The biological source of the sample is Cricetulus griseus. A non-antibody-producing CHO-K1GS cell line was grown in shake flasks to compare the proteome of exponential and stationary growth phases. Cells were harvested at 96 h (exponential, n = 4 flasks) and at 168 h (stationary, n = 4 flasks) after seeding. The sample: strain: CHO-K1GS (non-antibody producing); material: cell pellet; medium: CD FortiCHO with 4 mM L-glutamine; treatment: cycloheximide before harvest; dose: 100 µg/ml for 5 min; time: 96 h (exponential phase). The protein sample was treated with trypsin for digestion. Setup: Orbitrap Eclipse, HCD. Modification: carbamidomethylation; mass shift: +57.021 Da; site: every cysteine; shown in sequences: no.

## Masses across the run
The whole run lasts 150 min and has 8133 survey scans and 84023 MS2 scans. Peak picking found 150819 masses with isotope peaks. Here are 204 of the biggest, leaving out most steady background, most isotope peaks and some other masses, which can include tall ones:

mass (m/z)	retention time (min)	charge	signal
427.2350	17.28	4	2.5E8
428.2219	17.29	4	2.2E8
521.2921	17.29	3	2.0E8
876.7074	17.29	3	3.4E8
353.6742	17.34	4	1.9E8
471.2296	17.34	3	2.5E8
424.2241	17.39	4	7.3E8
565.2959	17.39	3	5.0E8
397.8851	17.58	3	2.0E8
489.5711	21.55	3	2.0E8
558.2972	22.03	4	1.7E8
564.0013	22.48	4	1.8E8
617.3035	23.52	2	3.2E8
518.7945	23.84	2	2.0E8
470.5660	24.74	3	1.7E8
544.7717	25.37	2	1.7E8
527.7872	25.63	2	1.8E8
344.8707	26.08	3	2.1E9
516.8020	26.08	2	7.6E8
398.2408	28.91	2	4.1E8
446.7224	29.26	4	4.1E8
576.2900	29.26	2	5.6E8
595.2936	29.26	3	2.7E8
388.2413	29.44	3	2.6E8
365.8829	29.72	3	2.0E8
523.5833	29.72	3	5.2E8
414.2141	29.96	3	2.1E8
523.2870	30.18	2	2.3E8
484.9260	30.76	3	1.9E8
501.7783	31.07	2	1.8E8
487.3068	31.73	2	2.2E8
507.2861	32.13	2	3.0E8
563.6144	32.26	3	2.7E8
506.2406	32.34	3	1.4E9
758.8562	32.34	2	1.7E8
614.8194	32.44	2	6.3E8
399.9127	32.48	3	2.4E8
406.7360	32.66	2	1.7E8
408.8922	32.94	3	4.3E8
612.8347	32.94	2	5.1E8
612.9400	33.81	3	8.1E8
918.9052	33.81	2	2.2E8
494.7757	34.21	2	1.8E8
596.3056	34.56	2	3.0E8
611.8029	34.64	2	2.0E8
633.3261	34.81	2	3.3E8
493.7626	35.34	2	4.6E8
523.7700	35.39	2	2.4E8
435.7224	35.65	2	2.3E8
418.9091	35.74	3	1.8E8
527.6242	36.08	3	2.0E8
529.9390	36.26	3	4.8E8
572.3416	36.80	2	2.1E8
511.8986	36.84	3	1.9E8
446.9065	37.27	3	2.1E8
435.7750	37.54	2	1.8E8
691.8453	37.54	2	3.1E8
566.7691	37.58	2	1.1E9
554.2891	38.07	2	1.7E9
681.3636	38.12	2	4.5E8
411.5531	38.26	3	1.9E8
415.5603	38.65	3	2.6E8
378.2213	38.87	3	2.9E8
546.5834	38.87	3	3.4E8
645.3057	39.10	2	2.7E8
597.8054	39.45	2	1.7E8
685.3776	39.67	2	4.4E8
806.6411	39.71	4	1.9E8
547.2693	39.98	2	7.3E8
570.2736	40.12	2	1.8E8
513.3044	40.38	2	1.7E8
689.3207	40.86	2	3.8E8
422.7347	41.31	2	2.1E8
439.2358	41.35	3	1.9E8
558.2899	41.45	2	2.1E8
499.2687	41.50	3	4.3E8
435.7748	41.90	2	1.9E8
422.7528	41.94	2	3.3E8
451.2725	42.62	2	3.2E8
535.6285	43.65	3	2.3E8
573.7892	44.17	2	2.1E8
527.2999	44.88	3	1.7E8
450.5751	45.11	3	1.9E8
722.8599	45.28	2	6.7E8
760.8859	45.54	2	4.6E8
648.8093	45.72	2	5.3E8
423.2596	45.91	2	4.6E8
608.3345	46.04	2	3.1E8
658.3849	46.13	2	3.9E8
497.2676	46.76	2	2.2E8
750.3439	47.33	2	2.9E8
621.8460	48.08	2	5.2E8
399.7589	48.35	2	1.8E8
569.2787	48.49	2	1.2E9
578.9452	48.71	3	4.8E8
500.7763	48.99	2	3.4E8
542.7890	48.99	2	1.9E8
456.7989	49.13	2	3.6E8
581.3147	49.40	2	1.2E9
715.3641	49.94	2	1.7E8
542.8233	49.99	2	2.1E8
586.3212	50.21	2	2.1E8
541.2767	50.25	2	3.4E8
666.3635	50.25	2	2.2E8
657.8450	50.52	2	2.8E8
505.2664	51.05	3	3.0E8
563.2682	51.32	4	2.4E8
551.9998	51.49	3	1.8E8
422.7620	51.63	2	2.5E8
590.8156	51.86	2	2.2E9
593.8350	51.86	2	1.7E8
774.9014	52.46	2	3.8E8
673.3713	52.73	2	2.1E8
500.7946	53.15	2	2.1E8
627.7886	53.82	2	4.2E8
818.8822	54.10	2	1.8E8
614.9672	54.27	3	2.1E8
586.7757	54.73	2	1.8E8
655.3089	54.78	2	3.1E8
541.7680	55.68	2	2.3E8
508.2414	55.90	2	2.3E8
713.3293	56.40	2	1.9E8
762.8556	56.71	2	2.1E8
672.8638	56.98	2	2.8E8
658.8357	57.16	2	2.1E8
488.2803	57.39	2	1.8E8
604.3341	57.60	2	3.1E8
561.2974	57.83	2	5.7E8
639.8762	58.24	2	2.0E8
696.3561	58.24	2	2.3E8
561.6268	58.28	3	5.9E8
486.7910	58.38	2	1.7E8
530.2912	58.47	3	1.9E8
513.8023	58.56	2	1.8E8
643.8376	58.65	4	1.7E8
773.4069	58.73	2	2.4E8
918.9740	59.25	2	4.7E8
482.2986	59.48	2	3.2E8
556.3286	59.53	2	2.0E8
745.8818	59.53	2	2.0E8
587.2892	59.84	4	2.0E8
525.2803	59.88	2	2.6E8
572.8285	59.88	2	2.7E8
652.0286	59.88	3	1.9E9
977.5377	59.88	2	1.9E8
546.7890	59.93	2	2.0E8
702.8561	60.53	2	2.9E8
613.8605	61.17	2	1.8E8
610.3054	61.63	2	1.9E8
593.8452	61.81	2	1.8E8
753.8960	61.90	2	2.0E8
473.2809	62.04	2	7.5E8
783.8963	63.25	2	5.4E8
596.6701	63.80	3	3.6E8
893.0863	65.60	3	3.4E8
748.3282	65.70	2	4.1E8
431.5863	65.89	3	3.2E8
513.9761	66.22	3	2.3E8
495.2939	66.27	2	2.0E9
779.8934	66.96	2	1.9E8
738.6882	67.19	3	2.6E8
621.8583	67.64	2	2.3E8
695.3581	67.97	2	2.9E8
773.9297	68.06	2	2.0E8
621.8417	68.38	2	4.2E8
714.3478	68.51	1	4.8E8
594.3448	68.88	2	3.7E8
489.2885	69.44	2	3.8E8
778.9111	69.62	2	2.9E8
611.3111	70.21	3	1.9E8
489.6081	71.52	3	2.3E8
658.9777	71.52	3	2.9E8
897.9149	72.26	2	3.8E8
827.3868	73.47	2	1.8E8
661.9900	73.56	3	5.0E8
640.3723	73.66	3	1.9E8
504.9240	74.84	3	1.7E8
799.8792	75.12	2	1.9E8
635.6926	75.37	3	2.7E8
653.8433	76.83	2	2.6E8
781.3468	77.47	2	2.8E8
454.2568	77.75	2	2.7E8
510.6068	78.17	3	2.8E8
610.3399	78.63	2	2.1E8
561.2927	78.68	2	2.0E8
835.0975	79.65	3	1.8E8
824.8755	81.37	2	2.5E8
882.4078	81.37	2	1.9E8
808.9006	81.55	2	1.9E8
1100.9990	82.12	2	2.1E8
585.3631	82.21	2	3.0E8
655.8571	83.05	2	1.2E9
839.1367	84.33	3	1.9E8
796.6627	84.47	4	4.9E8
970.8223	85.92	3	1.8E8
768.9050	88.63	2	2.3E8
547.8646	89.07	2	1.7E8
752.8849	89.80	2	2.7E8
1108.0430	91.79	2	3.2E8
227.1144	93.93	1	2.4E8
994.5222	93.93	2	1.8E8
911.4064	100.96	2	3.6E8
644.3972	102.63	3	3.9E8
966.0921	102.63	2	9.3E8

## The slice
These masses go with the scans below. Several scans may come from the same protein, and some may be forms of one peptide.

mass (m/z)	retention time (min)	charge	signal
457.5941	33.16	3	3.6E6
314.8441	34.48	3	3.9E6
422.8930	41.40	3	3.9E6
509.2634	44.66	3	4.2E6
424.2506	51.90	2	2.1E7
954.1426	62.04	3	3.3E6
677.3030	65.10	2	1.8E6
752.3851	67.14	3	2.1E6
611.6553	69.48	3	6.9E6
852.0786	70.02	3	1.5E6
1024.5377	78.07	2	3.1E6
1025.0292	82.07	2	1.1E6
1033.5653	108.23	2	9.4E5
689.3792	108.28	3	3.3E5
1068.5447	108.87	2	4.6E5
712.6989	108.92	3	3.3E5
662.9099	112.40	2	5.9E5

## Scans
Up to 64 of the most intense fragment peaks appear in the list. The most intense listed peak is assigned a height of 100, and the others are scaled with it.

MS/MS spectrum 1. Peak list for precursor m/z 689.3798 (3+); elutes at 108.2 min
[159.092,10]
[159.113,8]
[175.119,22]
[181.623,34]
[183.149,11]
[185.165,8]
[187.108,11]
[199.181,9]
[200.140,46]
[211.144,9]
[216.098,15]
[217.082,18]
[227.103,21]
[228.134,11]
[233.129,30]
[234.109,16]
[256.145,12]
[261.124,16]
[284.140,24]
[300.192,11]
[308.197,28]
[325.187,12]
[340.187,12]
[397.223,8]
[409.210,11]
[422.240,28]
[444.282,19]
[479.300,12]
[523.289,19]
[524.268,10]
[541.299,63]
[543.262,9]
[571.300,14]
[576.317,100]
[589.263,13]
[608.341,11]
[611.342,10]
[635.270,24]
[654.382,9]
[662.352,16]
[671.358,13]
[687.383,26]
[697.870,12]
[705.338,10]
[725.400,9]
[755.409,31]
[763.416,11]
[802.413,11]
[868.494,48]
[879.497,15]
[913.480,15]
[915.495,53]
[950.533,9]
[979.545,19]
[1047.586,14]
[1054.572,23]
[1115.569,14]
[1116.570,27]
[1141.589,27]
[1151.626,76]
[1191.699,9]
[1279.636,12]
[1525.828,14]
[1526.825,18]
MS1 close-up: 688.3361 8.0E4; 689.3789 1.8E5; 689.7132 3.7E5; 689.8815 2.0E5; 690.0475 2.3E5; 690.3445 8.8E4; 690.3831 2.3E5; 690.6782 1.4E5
Ion assignments: 216.098 is y(2)-H2O | 217.082 is y(2)-NH3 | 234.109 is y(2) | 308.197 is internal LPP | 340.187 is internal PEL | 422.240 is internal PPIN | 523.289 is y(5)-H2O | 524.268 is y(5)-NH3 | 541.299 is y(5) | 571.300 is b(10)^2+ | 611.342 is internal PELSAL | 654.382 is y(6) | 662.352 is b(12)-H2O^2+ | 671.358 is b(12)^2+ | 687.383 is internal PHPELL | 697.870 is b(13)-H2O^2+ | 763.416 is b(14)^2+ | 802.413 is b(7) | 915.495 is b(8) | 1054.572 is y(10) | 1141.589 is b(10) | 1151.626 is y(11) | 1525.828 is b(14) | 1526.825 is b(14) M+1
Call: LDPHPELLPELSALPPINT (probable)
Protein: [histone H3]-lysine(9) N-methyltransferase (Ehmt2, A0A8C2MXF1)
Likely also present: NLPWLFTFNVK, 2+, precursor 689.88. Ions: 228.134 is b(2) | 325.187 is b(3) | 608.341 is y(5) | 755.409 is y(6) | 868.494 is y(7)

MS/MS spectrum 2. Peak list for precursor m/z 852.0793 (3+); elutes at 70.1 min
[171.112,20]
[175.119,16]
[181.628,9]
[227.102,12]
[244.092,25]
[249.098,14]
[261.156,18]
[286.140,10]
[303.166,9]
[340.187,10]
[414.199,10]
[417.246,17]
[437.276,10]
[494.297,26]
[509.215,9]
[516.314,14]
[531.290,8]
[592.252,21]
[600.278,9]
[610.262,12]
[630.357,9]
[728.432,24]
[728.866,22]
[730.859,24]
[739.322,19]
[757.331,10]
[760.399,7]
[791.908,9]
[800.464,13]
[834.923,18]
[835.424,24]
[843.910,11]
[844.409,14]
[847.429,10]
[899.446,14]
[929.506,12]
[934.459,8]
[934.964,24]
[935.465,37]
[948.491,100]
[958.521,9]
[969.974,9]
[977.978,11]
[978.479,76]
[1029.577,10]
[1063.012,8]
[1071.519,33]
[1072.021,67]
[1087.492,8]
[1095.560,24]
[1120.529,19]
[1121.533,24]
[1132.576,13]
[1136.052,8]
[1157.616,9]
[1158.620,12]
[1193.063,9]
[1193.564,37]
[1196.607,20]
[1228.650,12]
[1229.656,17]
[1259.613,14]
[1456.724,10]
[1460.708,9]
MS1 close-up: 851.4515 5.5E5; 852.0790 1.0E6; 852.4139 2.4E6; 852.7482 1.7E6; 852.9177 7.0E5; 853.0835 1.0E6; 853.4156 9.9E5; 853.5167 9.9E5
Ion assignments: 171.112 is b(2) | 175.119 is y(1) | 286.140 is b(3) | 414.199 is b(4) | 531.290 is y(4) | 600.278 is b(5) | 630.357 is y(5) | 800.464 is y(7) | 929.506 is y(8) | 934.459 is y(18)^2+ | 977.978 is y(19)^2+ | 1157.616 is y(10) | 1158.620 is y(10) M+1 | 1228.650 is y(11) | 1229.656 is y(11) M+1
Call: AVDQWSAESGASHAEVEGLVEQVR (probable)
Protein: Galectin-3-binding protein (Lgals3bp, G3H3E4)

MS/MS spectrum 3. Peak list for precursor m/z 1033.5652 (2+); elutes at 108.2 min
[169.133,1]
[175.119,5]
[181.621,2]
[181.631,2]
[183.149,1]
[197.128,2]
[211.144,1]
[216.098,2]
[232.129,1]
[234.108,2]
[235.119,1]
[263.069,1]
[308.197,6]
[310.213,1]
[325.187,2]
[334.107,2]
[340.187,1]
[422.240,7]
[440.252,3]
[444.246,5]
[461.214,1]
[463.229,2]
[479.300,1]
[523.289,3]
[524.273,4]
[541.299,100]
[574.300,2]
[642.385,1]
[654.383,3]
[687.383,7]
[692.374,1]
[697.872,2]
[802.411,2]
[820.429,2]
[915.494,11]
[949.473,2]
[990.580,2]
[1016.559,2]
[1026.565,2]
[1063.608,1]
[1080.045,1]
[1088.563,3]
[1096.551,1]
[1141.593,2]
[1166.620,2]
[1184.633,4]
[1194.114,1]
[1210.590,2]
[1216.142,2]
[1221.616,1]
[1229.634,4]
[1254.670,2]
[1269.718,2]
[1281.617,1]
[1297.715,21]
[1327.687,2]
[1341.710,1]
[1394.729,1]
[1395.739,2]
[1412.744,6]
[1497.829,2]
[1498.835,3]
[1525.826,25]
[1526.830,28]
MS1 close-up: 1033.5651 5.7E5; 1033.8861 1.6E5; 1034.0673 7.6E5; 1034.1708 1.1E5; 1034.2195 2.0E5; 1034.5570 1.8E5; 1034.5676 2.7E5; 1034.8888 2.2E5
Same neutral mass as scan 1, at another charge and at about the same time. Shared peaks include scan 1's b(7), b(8), b(10), b(14), y(2), y(5) and y(6).
Ion assignments: 183.149 is internal LP-CO | 211.144 is internal LP | 216.098 is y(2)-H2O | 234.108 is y(2) | 235.119 is internal PH | 308.197 is internal LPP | 325.187 is internal PIN | 340.187 is internal PEL | 422.240 is internal PPIN | 444.246 is y(4) | 461.214 is internal PHPE | 463.229 is b(4) | 523.289 is y(5)-H2O | 524.273 is y(5)-NH3 | 541.299 is y(5) | 574.300 is internal PHPEL | 654.383 is y(6) | 687.383 is internal PHPELL | 697.872 is b(13)-H2O^2+ | 802.411 is b(7) | 915.494 is b(8) | 1141.593 is b(10) | 1254.670 is b(11) | 1341.710 is b(12) | 1394.729 is b(13)-H2O | 1395.739 is b(13)-H2O M+1 | 1412.744 is b(13) | 1497.829 is a(14) | 1498.835 is a(14) M+1 | 1525.826 is b(14) | 1526.830 is b(14) M+1
Call: LDPHPELLPELSALPPINT (confident)
Protein: [histone H3]-lysine(9) N-methyltransferase (Ehmt2, A0A8C2MXF1)
Likely also present: FTLDCTHPVEDGIM(ox)DAANFEQFLQER, 3+, precursor 1033.80. Ions: 175.119 is y(1) | 692.374 is y(5) | 820.429 is y(6) | 949.473 is y(7) | 1210.590 is y(9) | 1281.617 is y(10)

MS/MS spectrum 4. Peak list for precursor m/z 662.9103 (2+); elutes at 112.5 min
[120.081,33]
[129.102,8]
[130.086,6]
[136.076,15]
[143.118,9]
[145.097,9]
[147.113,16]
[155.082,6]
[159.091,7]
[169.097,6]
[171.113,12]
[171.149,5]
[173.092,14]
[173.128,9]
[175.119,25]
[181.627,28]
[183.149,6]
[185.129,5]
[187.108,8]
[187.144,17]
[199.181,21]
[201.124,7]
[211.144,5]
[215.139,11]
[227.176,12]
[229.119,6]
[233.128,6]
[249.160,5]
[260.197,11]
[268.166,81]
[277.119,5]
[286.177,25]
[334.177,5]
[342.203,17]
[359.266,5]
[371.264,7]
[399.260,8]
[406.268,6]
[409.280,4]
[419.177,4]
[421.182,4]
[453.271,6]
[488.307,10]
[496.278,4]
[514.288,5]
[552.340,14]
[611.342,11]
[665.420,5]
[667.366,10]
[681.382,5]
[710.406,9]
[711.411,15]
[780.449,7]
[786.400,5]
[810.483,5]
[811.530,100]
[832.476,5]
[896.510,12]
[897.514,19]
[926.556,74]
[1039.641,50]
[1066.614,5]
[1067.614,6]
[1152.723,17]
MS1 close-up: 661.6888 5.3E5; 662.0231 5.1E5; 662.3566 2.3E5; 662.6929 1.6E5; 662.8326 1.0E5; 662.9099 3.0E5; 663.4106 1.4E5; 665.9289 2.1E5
Ion assignments: 129.102 is y(1)-H2O | 130.086 is y(1)-NH3 | 145.097 is a(2) | 147.113 is y(1) | 155.082 is b(2)-H2O | 173.092 is b(2) | 183.149 is internal PL-CO | 187.144 is internal TL-CO | 199.181 is internal LL-CO | 201.124 is internal LD-CO | 211.144 is internal PL | 215.139 is internal TL | 227.176 is internal LL | 229.119 is internal LD | 260.197 is y(2) | 268.166 is b(3)-H2O | 286.177 is b(3) | 342.203 is internal LLD | 359.266 is y(3) | 371.264 is a(4) | 399.260 is b(4) | 406.268 is y(7)^2+ | 453.271 is internal PLLE | 488.307 is y(4) | 496.278 is b(5)-H2O | 514.288 is b(5) | 552.340 is internal PLLEV | 611.342 is b(6) | 665.420 is internal PLLEVI | 811.530 is y(7) | 926.556 is y(8) | 1039.641 is y(9) | 1152.723 is y(10)
Call: ATLLDPLLEVIK (confident)
Protein: Bifunctional 3'-5' exonuclease/ATP-dependent helicase WRN (Wrn, A0A9J7F3P5)
Likely also present: VASSDLVNMGISVVSYTLK, 3+, precursor 661.69. Ions: 171.113 is b(2) | 710.406 is y(6) | 786.400 is b(8) | 896.510 is y(8) | 1066.614 is y(10)

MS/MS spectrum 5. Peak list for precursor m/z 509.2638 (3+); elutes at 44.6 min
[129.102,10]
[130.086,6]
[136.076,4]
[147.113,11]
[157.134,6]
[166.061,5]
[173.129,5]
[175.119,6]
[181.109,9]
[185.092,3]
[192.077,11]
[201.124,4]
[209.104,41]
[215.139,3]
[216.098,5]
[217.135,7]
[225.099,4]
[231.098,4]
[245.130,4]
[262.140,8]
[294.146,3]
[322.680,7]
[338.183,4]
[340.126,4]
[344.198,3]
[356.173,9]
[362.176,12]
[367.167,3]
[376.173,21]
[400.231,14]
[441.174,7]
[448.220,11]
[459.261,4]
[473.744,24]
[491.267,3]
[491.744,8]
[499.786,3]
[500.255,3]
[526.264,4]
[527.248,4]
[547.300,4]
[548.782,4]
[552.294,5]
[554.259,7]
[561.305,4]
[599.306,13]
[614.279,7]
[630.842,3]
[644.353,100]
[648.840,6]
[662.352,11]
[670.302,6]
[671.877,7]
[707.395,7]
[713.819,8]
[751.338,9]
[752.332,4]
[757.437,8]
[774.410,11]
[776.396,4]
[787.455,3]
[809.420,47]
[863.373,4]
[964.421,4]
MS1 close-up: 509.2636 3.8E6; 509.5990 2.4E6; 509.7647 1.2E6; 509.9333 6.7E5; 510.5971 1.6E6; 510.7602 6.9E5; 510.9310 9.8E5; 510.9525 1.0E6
Ion assignments: 175.119 is y(1) | 322.680 is y(5)^2+ | 338.183 is internal SHI | 340.126 is internal DSH | 376.173 is b(7)-H2O^2+ | 400.231 is y(3) | 441.174 is internal TDSH | 491.267 is y(8)^2+ | 527.248 is b(5)-H2O | 547.300 is y(4) | 548.782 is y(9)^2+ | 599.306 is y(10)^2+ | 614.279 is b(6)-H2O | 644.353 is y(5) | 648.840 is y(11)^2+ | 751.338 is b(7)-H2O | 757.437 is y(6)
Call: QTVTDSHIPFPQR (confident)
Protein: Transmembrane gamma-carboxyglutamic acid protein 1 isoform X1 (Prrg1, A0A9J7H8A6)

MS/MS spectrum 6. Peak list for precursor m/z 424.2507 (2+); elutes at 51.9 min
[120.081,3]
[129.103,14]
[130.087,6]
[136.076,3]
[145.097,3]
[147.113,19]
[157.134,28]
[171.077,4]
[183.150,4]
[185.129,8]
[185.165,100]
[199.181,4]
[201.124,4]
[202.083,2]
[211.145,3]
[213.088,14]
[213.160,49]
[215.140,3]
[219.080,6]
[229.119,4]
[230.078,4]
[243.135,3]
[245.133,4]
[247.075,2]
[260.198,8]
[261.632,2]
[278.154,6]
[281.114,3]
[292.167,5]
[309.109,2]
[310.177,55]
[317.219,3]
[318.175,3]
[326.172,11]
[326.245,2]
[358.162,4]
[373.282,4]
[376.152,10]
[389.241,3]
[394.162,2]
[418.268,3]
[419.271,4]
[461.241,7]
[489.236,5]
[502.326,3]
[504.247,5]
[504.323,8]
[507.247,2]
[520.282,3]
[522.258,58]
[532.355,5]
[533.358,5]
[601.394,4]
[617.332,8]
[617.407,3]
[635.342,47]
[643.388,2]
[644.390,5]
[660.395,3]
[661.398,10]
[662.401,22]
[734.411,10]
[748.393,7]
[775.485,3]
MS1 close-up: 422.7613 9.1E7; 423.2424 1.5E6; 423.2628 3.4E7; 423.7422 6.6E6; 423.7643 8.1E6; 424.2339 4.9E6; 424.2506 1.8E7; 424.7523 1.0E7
Ion assignments: 129.103 is y(1)-H2O | 130.087 is y(1)-NH3 | 136.076 is Imm-Y | 147.113 is y(1) | 183.150 is internal LP-CO | 185.165 is a(2) | 211.145 is internal LP | 213.088 is internal PD | 213.160 is b(2) | 261.632 is y(4)^2+ | 292.167 is y(2)-H2O | 310.177 is y(2) | 318.175 is y(5)^2+ | 326.172 is internal LPD | 326.245 is b(3) | 376.152 is internal PDY | 489.236 is internal LPDY | 504.247 is y(4)-H2O | 522.258 is y(4) | 617.332 is y(5)-H2O | 635.342 is y(5) | 734.411 is y(6)
Call: LVLPDYK (confident)
Protein: NADH dehydrogenase [ubiquinone] 1 beta subcomplex subunit 3 (Ndufb3, G3HUK4)

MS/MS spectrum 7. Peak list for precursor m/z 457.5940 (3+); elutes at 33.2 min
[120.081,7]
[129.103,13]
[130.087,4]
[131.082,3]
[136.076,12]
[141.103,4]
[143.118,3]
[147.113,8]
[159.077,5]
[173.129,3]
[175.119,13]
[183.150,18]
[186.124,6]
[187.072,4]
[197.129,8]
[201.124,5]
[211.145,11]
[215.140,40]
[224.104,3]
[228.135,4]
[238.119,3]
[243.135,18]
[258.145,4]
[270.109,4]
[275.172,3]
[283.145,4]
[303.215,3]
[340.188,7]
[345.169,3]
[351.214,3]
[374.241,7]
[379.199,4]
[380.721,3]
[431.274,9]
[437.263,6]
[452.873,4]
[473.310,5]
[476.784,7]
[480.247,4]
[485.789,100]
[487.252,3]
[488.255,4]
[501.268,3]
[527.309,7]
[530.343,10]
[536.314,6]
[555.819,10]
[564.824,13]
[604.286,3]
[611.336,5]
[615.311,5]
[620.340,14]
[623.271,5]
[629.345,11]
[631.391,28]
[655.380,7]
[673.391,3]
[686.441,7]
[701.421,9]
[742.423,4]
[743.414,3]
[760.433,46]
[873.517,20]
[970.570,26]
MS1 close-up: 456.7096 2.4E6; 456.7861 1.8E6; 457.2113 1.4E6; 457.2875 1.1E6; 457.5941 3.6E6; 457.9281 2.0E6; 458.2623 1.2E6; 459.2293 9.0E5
Ion assignments: 131.082 is internal GT-CO | 159.077 is internal GT | 173.129 is internal TV-CO | 175.119 is y(1) | 183.150 is internal PL-CO | 187.072 is internal EG | 201.124 is internal TV | 211.145 is internal PL | 215.140 is a(2) | 228.135 is internal VQ | 243.135 is b(2) | 303.215 is y(2) | 340.188 is internal PLE | 380.721 is y(6)^2+ | 431.274 is y(3) | 437.263 is y(7)^2+ | 476.784 is y(8)-H2O^2+ | 480.247 is b(5)-H2O | 485.789 is y(8)^2+ | 527.309 is y(9)-H2O^2+ | 530.343 is y(4) | 536.314 is y(9)^2+ | 555.819 is y(10)-H2O^2+ | 564.824 is y(10)^2+ | 611.336 is b(6) | 620.340 is y(11)-H2O^2+ | 629.345 is y(11)^2+ | 631.391 is y(5) | 742.423 is y(6)-H2O | 743.414 is y(6)-NH3 | 760.433 is y(6) | 873.517 is y(7) | 970.570 is y(8)
Call: IEGTPLETVQKR (confident)
Protein: NADH dehydrogenase [ubiquinone] 1 beta subcomplex subunit 3 (Ndufb3, G3HUK4)

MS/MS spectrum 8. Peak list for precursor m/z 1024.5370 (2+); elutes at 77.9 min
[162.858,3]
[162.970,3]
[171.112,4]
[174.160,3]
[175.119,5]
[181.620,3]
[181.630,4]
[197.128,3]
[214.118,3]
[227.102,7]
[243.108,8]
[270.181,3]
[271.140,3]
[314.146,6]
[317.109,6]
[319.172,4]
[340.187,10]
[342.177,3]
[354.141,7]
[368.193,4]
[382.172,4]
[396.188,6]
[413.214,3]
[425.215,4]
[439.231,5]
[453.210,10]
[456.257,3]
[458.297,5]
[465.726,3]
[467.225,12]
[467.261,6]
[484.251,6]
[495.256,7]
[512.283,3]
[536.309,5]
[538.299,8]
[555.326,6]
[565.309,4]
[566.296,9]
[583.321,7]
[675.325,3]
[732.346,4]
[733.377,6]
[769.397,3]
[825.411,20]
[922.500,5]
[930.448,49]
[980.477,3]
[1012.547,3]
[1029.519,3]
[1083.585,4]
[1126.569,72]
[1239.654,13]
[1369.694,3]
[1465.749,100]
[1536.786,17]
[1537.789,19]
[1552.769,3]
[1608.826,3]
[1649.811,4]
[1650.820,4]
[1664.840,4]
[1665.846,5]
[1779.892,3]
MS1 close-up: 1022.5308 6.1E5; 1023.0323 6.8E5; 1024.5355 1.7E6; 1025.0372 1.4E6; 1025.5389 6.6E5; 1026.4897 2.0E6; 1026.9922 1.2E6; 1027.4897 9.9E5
Ion assignments: 171.112 is b(2) | 175.119 is y(1) | 197.128 is internal PV | 214.118 is internal VN | 227.102 is internal PE | 243.108 is internal NGA | 270.181 is b(3) | 271.140 is internal VNG | 314.146 is internal NGAA | 319.172 is y(3) | 340.187 is internal PEL | 342.177 is internal VNGA | 495.256 is b(6)-NH3 | 512.283 is b(6) | 536.309 is internal PELPV | 555.326 is a(7) | 565.309 is b(7)-H2O | 566.296 is b(7)-NH3 | 583.321 is b(7) | 675.325 is y(7) | 732.346 is y(8) | 733.377 is y(15)^2+ | 922.500 is b(10) | 930.448 is y(10) | 1029.519 is y(11) | 1126.569 is y(12) | 1239.654 is y(13) | 1465.749 is y(15) | 1536.786 is y(16) | 1537.789 is y(16) M+1 | 1664.840 is y(18) | 1665.846 is y(18) M+1
Call: GIVNGAAPELPVPTGGPMAGSR (confident)
Protein: Vacuolar proton pump subunit B (Atp6v1b2, A0A061IQ35)

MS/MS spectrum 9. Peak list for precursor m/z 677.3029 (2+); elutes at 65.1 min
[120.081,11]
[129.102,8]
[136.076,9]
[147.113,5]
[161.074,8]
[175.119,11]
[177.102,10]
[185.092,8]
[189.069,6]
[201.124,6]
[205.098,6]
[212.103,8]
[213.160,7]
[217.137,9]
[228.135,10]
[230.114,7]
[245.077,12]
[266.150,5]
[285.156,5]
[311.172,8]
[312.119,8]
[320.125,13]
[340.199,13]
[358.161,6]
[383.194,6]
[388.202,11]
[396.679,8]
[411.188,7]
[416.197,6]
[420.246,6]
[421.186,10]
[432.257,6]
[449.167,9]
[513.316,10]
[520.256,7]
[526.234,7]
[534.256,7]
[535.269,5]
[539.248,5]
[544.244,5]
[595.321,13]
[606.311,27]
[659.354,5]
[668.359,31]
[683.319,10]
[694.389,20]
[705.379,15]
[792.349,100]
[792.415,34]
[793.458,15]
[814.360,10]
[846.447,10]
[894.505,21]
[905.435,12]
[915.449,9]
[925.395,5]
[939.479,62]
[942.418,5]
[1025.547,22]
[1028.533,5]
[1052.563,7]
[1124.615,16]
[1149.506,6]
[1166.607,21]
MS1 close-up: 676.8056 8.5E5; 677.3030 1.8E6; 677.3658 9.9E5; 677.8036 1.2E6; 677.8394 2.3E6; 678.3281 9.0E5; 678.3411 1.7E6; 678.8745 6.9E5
Ion assignments: 120.081 is Imm-F | 175.119 is y(1) | 177.102 is a(2) | 205.098 is b(2) | 320.125 is b(3) | 358.161 is internal DEL | 396.679 is y(6)^2+ | 449.167 is b(4) | 544.244 is b(5)-H2O | 792.349 is y(6) | 905.435 is y(7) | 1149.506 is y(9)
Call: GFDELPLCSCR (confident)
Protein: [histone H3]-lysine(9) N-methyltransferase (Ehmt2, A0A8C2MXF1)
Likely also present: GMGGLFSVGETTAK, 2+, precursor 677.84. Ions: 147.113 is y(1) | 189.069 is b(2) | 416.197 is b(5) | 420.246 is y(4) | 606.311 is y(6) | 705.379 is y(7) | 792.415 is y(8) | 939.479 is y(9) | 1052.563 is y(10) | 1166.607 is y(12)

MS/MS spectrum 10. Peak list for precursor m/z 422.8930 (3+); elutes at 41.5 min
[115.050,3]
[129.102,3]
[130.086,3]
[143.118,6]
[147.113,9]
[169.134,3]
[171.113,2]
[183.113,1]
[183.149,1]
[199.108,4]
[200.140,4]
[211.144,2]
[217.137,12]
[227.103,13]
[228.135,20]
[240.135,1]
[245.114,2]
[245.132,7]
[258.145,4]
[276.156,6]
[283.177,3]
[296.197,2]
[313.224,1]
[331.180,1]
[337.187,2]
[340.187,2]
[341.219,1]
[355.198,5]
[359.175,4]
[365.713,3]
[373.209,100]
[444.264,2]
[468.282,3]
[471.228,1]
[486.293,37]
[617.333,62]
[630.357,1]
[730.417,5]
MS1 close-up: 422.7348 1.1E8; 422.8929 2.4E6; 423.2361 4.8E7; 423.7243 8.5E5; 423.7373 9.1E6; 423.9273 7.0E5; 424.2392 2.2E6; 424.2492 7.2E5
Ion assignments: 171.113 is a(2) | 199.108 is b(2)
Call: TPLMEAVVHNR (possible) / KENTPRQHEK (unlikely)
Protein: [histone H3]-lysine(9) N-methyltransferase (Ehmt2, A0A8C2MXF1), if the peptide is right
Likely also present: GGIMLPEK, 2+, precursor 422.73. Ions: 115.050 is b(2) | 147.113 is y(1) | 228.135 is b(3) | 276.156 is y(2) | 359.175 is b(4) | 373.209 is y(3) | 486.293 is y(4) | 617.333 is y(5) | 730.417 is y(6)

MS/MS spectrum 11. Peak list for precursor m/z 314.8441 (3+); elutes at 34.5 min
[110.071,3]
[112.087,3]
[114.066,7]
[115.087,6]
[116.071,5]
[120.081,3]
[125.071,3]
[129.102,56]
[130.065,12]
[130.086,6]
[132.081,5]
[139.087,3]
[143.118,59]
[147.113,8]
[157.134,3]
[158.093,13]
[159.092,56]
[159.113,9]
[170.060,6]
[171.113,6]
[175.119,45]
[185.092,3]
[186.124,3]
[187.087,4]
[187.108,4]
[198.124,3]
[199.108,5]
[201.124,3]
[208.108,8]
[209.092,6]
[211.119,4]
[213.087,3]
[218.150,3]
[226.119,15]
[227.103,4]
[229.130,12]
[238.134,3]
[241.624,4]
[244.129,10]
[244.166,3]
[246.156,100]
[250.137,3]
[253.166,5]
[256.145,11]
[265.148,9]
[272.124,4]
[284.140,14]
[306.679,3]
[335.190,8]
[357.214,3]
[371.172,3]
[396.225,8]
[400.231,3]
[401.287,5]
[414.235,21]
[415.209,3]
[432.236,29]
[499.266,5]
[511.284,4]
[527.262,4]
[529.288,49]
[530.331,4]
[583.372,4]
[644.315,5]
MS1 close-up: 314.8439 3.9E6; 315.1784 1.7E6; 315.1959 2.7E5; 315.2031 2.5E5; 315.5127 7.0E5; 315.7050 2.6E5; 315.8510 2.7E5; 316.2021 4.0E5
Ion assignments: 112.087 is Imm-R-NH3 | 143.118 is a(2) | 158.093 is y(1)-NH3 | 159.092 is Imm-W | 171.113 is b(2) | 175.119 is y(1) | 185.092 is internal DP-CO | 199.108 is b(4)-NH3^2+ | 208.108 is y(3)-NH3^2+ | 213.087 is internal DP | 229.130 is y(2)-NH3 | 244.129 is internal KD | 246.156 is y(2) | 256.145 is b(5)^2+ | 265.148 is y(4)^2+ | 284.140 is internal PW | 357.214 is internal LKD | 396.225 is b(4)-H2O | 414.235 is b(4) | 415.209 is y(3)-NH3 | 432.236 is y(3) | 511.284 is b(5) | 527.262 is internal KDPW | 529.288 is y(4) | 644.315 is y(5)
Call: GLKDPWAR (confident)
Protein: NADH dehydrogenase [ubiquinone] 1 beta subcomplex subunit 3 (Ndufb3, G3HUK4)

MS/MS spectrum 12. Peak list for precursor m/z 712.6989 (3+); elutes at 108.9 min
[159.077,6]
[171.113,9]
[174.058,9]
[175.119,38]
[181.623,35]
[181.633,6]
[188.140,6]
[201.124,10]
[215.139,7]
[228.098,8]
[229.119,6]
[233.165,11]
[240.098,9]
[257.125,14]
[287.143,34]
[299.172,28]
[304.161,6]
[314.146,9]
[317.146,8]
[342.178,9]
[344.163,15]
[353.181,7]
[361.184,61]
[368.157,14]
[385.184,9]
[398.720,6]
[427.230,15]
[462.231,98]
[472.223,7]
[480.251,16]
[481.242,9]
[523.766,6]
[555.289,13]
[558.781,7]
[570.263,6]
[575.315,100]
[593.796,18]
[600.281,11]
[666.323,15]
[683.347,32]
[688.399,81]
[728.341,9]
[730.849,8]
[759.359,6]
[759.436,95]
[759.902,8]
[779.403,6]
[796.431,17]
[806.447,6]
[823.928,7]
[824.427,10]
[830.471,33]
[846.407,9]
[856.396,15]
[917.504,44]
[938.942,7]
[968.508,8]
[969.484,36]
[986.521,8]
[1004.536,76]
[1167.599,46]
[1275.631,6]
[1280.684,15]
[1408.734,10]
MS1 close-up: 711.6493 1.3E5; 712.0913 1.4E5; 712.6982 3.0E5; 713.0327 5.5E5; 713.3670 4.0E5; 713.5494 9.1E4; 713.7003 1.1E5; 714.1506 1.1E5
Ion assignments: 159.077 is internal SA | 171.113 is internal LG | 174.058 is b(1) | 175.119 is y(1) | 215.139 is internal LT | 257.125 is internal QQ | 287.143 is b(2) | 299.172 is internal LGQ | 304.161 is y(2) | 314.146 is internal GQQ | 317.146 is internal SSAA | 344.163 is b(3) | 361.184 is y(3) | 385.184 is internal QQQ | 427.230 is internal LGQQ | 462.231 is y(4) | 472.223 is b(4) | 575.315 is y(5) | 600.281 is b(5) | 688.399 is y(6) | 728.341 is b(6) | 759.436 is y(7) | 759.902 is y(14)-H2O^2+ | 823.928 is y(15)-H2O^2+ | 824.427 is y(15)-NH3^2+ | 830.471 is y(8) | 856.396 is b(7) | 917.504 is y(9) | 969.484 is b(8) | 986.521 is y(10)-H2O | 1004.536 is y(10) | 1167.599 is y(11) | 1280.684 is y(12) | 1408.734 is y(13)
Call: (ac)-MLGQQQQLYSSAALLTGER (confident)
Protein: Inhibitor of growth protein (Ing2, A0A3L7IIQ8)

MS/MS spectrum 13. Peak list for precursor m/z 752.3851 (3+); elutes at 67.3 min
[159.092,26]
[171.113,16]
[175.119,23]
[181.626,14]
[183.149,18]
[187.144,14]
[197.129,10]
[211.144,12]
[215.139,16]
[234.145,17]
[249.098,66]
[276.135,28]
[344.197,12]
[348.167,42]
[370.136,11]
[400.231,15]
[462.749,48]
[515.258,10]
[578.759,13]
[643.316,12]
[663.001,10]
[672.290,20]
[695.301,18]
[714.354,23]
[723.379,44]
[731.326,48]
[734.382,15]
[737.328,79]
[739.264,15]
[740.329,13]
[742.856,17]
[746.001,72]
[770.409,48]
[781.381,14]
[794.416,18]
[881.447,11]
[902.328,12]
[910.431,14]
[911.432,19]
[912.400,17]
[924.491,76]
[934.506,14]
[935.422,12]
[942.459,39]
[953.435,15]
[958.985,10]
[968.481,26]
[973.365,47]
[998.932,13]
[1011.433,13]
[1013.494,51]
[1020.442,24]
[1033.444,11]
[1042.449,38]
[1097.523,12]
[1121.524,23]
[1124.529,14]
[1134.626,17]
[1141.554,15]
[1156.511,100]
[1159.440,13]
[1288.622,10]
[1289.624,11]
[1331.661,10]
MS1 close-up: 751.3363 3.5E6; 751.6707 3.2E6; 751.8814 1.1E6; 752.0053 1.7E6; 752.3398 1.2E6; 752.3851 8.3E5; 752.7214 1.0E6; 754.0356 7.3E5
Ion assignments: 175.119 is y(1) | 370.136 is b(5)-H2O | 400.231 is y(4) | 462.749 is y(9)^2+ | 515.258 is y(5) | 643.316 is y(6) | 714.354 is y(7) | 924.491 is y(9) | 934.506 is y(20)^2+ | 935.422 is b(12)-H2O | 953.435 is b(12) | 1121.524 is b(14) | 1134.626 is y(11) | 1331.661 is b(16)
Call: GDGGTPPAGTAAPAPLPLAQDAPGR (probable)
Protein: [histone H3]-lysine(9) N-methyltransferase (Ehmt2, A0A8C2MXF1)

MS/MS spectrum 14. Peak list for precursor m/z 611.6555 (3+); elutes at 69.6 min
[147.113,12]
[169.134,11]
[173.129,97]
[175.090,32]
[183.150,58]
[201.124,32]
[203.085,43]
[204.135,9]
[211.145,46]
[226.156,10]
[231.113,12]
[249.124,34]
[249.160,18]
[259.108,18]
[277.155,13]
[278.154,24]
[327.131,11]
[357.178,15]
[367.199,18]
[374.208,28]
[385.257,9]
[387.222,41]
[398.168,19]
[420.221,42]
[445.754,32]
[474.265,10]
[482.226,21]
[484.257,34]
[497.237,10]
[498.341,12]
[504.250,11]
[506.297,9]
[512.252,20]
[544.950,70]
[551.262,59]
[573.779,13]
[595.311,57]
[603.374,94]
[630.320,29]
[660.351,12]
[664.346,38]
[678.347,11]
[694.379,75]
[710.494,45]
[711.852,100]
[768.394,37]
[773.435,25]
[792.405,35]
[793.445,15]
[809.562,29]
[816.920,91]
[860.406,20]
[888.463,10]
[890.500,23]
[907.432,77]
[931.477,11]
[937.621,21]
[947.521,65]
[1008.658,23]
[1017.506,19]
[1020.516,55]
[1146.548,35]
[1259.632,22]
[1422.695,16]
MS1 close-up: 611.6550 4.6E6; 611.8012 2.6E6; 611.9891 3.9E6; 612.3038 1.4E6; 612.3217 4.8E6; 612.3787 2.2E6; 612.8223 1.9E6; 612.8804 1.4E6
Ion assignments: 147.113 is y(1) | 173.129 is a(2) | 201.124 is b(2) | 278.154 is y(2) | 374.208 is internal PLY | 387.222 is y(6)^2+ | 504.250 is y(4) | 544.950 is y(13)^3+ | 573.779 is y(9)^2+ | 630.320 is y(10)^2+ | 660.351 is y(5) | 711.852 is y(11)^2+ | 768.394 is y(12)^2+ | 773.435 is y(6) | 816.920 is y(13)^2+ | 888.463 is y(7) | 1017.506 is y(8) | 1146.548 is y(9) | 1259.632 is y(10) | 1422.695 is y(11)
Call: TVPLYLEEDIRPEMK (confident)
Protein: stearoyl-CoA 9-desaturase (LOC100750593, A0A8C2MRM2)
Likely also present: AMLDQLMGTSR, 2+, precursor 611.80. Ions: 203.085 is b(2) | 420.221 is y(4) | 551.262 is y(5) | 664.346 is y(6) | 792.405 is y(7) | 860.406 is b(8) | 907.432 is y(8) | 1020.516 is y(9)

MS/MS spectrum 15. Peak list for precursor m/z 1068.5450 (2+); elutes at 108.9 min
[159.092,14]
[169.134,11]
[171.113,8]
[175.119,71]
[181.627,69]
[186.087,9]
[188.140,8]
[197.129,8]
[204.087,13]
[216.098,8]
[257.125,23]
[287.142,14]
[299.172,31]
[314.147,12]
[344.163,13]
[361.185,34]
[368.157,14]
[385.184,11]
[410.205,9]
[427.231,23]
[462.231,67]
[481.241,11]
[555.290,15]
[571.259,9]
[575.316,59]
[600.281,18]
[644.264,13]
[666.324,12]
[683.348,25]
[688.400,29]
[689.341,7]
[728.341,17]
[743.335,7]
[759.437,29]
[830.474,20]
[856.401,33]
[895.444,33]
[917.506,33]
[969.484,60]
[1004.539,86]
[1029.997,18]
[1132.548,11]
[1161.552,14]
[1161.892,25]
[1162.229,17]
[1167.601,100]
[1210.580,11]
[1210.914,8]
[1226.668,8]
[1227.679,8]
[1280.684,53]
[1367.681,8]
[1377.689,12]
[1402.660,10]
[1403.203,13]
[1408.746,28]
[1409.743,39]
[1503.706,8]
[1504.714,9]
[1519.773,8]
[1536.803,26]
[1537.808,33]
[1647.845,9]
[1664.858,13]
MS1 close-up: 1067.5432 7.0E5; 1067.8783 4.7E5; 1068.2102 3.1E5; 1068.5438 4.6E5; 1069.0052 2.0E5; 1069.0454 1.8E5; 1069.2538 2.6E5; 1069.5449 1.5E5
Same neutral mass as scan 12, in a different charge state and at about the same time. The peaks in common include that scan's y(6), y(7), y(8), y(9), y(10), y(11), y(12) and y(13).
Ion assignments: 171.113 is internal LG | 175.119 is y(1) | 186.087 is internal GQ | 257.125 is internal QQ | 287.142 is b(2) | 299.172 is internal LGQ | 314.147 is internal GQQ | 344.163 is b(3) | 361.185 is y(3) | 385.184 is internal QQQ | 427.231 is internal LGQQ | 462.231 is y(4) | 575.316 is y(5) | 600.281 is b(5) | 688.400 is y(6) | 728.341 is b(6) | 759.437 is y(7) | 830.474 is y(8) | 856.401 is b(7) | 917.506 is y(9) | 969.484 is b(8) | 1004.539 is y(10) | 1132.548 is b(9) | 1167.601 is y(11) | 1280.684 is y(12) | 1408.746 is y(13) | 1409.743 is y(13) M+1 | 1519.773 is y(14)-NH3 | 1536.803 is y(14) | 1537.808 is y(14) M+1 | 1647.845 is y(15)-NH3 | 1664.858 is y(15)
Call: (ac)-MLGQQQQLYSSAALLTGER (confident)
Protein: Inhibitor of growth protein (Ing2, A0A3L7IIQ8)

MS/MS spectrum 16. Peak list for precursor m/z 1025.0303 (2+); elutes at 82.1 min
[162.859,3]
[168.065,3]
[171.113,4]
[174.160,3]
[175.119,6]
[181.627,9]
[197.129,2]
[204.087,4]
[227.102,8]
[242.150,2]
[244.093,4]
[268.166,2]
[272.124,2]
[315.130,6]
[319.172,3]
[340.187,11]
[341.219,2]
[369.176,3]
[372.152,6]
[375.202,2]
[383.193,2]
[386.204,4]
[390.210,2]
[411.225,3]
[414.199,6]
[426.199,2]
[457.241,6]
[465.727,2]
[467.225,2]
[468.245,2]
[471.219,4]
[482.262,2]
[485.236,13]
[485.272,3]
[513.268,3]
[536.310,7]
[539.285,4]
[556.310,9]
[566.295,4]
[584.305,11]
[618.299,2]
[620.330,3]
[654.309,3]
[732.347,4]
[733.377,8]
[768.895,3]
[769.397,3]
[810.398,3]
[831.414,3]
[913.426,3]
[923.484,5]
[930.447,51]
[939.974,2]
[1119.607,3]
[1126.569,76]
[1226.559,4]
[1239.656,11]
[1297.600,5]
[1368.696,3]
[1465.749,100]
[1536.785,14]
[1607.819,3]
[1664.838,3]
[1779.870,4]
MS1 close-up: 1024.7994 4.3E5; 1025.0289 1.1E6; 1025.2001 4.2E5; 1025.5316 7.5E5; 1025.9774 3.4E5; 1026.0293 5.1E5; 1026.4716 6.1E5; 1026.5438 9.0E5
Relative to scan 8, the neutral mass is about 0.99 Da heavier. Recurring here: that scan's y(8), y(10), y(12), y(13), y(15), y(15)^2+, y(16) and y(18). Shifted by that mass: that scan's b(6) to 513.268, b(7) to 584.305, b(10) to 923.484.
Ion assignments: 171.113 is b(2) | 175.119 is y(1) | 197.129 is internal PV | 227.102 is internal PE | 244.093 is internal N(deam)GA | 272.124 is internal VN(deam)G | 315.130 is internal N(deam)GAA | 319.172 is y(3) | 340.187 is internal PEL | 369.176 is internal AAPE | 390.210 is y(4) | 411.225 is internal APEL | 485.272 is a(6) | 513.268 is b(6) | 536.310 is internal PELPV | 556.310 is a(7) | 566.295 is b(7)-H2O | 584.305 is b(7) | 618.299 is y(6) | 620.330 is y(13)^2+ | 732.347 is y(8) | 733.377 is y(15)^2+ | 768.895 is y(16)^2+ | 769.397 is y(16)^2+ M+1 | 810.398 is b(9) | 913.426 is y(10)-NH3 | 923.484 is b(10) | 930.447 is y(10) | 939.974 is y(20)^2+ | 1119.607 is b(12) | 1126.569 is y(12) | 1239.656 is y(13) | 1368.696 is y(14) | 1465.749 is y(15) | 1536.785 is y(16) | 1607.819 is y(17) | 1664.838 is y(18) | 1779.870 is y(19)
Call: GIVN(deam)GAAPELPVPTGGPMAGSR (confident)
Protein: Vacuolar proton pump subunit B (Atp6v1b2, A0A061IQ35)

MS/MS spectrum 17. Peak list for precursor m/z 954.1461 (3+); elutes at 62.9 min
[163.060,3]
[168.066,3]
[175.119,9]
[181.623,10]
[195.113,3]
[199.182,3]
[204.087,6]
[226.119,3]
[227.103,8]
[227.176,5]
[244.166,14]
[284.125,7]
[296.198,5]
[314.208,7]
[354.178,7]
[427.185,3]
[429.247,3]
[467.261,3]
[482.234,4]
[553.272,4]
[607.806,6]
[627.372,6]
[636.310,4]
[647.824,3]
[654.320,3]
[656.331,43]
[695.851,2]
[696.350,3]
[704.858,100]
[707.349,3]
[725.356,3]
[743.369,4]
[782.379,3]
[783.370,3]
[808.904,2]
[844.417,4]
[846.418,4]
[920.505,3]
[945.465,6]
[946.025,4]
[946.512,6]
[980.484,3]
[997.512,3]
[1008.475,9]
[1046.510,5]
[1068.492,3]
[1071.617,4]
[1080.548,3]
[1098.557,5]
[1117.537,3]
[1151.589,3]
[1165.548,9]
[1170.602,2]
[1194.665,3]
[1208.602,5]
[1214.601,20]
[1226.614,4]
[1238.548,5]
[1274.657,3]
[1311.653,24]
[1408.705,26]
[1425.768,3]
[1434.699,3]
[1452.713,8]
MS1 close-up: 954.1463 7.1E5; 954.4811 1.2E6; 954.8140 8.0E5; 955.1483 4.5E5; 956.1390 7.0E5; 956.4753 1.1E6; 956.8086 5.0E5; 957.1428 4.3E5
Ion assignments: 195.113 is internal PP | 199.182 is a(2) | 226.119 is internal QP | 227.103 is internal PE | 227.176 is b(2) | 244.166 is y(2) | 284.125 is internal GPE | 296.198 is b(3)-H2O | 314.208 is b(3) | 354.178 is internal PGAQ | 429.247 is y(4) | 482.234 is internal PGAQGA | 607.806 is y(12)^2+ | 647.824 is y(13)-NH3^2+ | 656.331 is y(13)^2+ | 695.851 is y(14)-H2O^2+ | 696.350 is y(14)-NH3^2+ | 704.858 is y(14)^2+ | 725.356 is y(7)-H2O | 743.369 is y(7) | 808.904 is y(16)-H2O^2+ | 844.417 is y(8) | 846.418 is y(17)^2+ | 945.465 is y(9) | 980.484 is b(11)-NH3 | 997.512 is b(11) | 1046.510 is y(10) | 1080.548 is b(12)-H2O | 1098.557 is b(12) | 1117.537 is y(11) | 1151.589 is b(13)-H2O | 1208.602 is y(26)^2+ | 1214.601 is y(12) | 1226.614 is b(14) | 1311.653 is y(13) | 1408.705 is y(14) | 1434.699 is b(16)-H2O | 1452.713 is b(16)
Call: LLSMPGAQGAATAGPEPPPATTTGQEGQPK (confident)
Protein: [histone H3]-lysine(9) N-methyltransferase (Ehmt2, A0A8C2MXF1)

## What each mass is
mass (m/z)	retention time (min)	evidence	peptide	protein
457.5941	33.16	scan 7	IEGTPLETVQKR	Ndufb3
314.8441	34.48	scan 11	GLKDPWAR	Ndufb3
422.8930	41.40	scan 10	TPLMEAVVHNR (only a guess)	Ehmt2, if the peptide is right
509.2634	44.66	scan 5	QTVTDSHIPFPQR	Prrg1
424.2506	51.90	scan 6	LVLPDYK	Ndufb3
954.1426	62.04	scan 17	LLSMPGAQGAATAGPEPPPATTTGQEGQPK	Ehmt2
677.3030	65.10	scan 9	GFDELPLCSCR	Ehmt2
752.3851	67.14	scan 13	GDGGTPPAGTAAPAPLPLAQDAPGR	Ehmt2
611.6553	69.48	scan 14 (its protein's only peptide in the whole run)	TVPLYLEEDIRPEMK	stearoyl-CoA 9-desaturase (A0A8C2MRM2) (rests on one peptide)
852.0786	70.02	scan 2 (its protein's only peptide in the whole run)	AVDQWSAESGASHAEVEGLVEQVR	Lgals3bp (rests on one peptide)
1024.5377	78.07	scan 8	GIVNGAAPELPVPTGGPMAGSR	Atp6v1b2
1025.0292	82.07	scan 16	GIVN(deam)GAAPELPVPTGGPMAGSR	Atp6v1b2
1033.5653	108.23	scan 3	LDPHPELLPELSALPPINT	Ehmt2
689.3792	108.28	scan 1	LDPHPELLPELSALPPINT	Ehmt2
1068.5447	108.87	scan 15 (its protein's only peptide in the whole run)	(ac)-MLGQQQQLYSSAALLTGER	Ing2 (rests on one peptide)
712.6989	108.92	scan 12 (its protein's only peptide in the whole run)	(ac)-MLGQQQQLYSSAALLTGER	Ing2 (rests on one peptide)
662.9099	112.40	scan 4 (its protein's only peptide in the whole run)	ATLLDPLLEVIK	Wrn (rests on one peptide)

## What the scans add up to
- Scans 1, 3, 9, 13 and 17: 4 peptides of [histone H3]-lysine(9) N-methyltransferase (Ehmt2, A0A8C2MXF1). These scans cover residues 147-176, 414-424, 546-570 and 1187-1205 of its 1205 residues. Scan 10 may belong here too.
- Scans 6, 7 and 11: 3 peptides of NADH dehydrogenase [ubiquinone] 1 beta subcomplex subunit 3 (Ndufb3, G3HUK4). These scans cover residues 15-21, 25-36 and 41-48 of its 98 residues.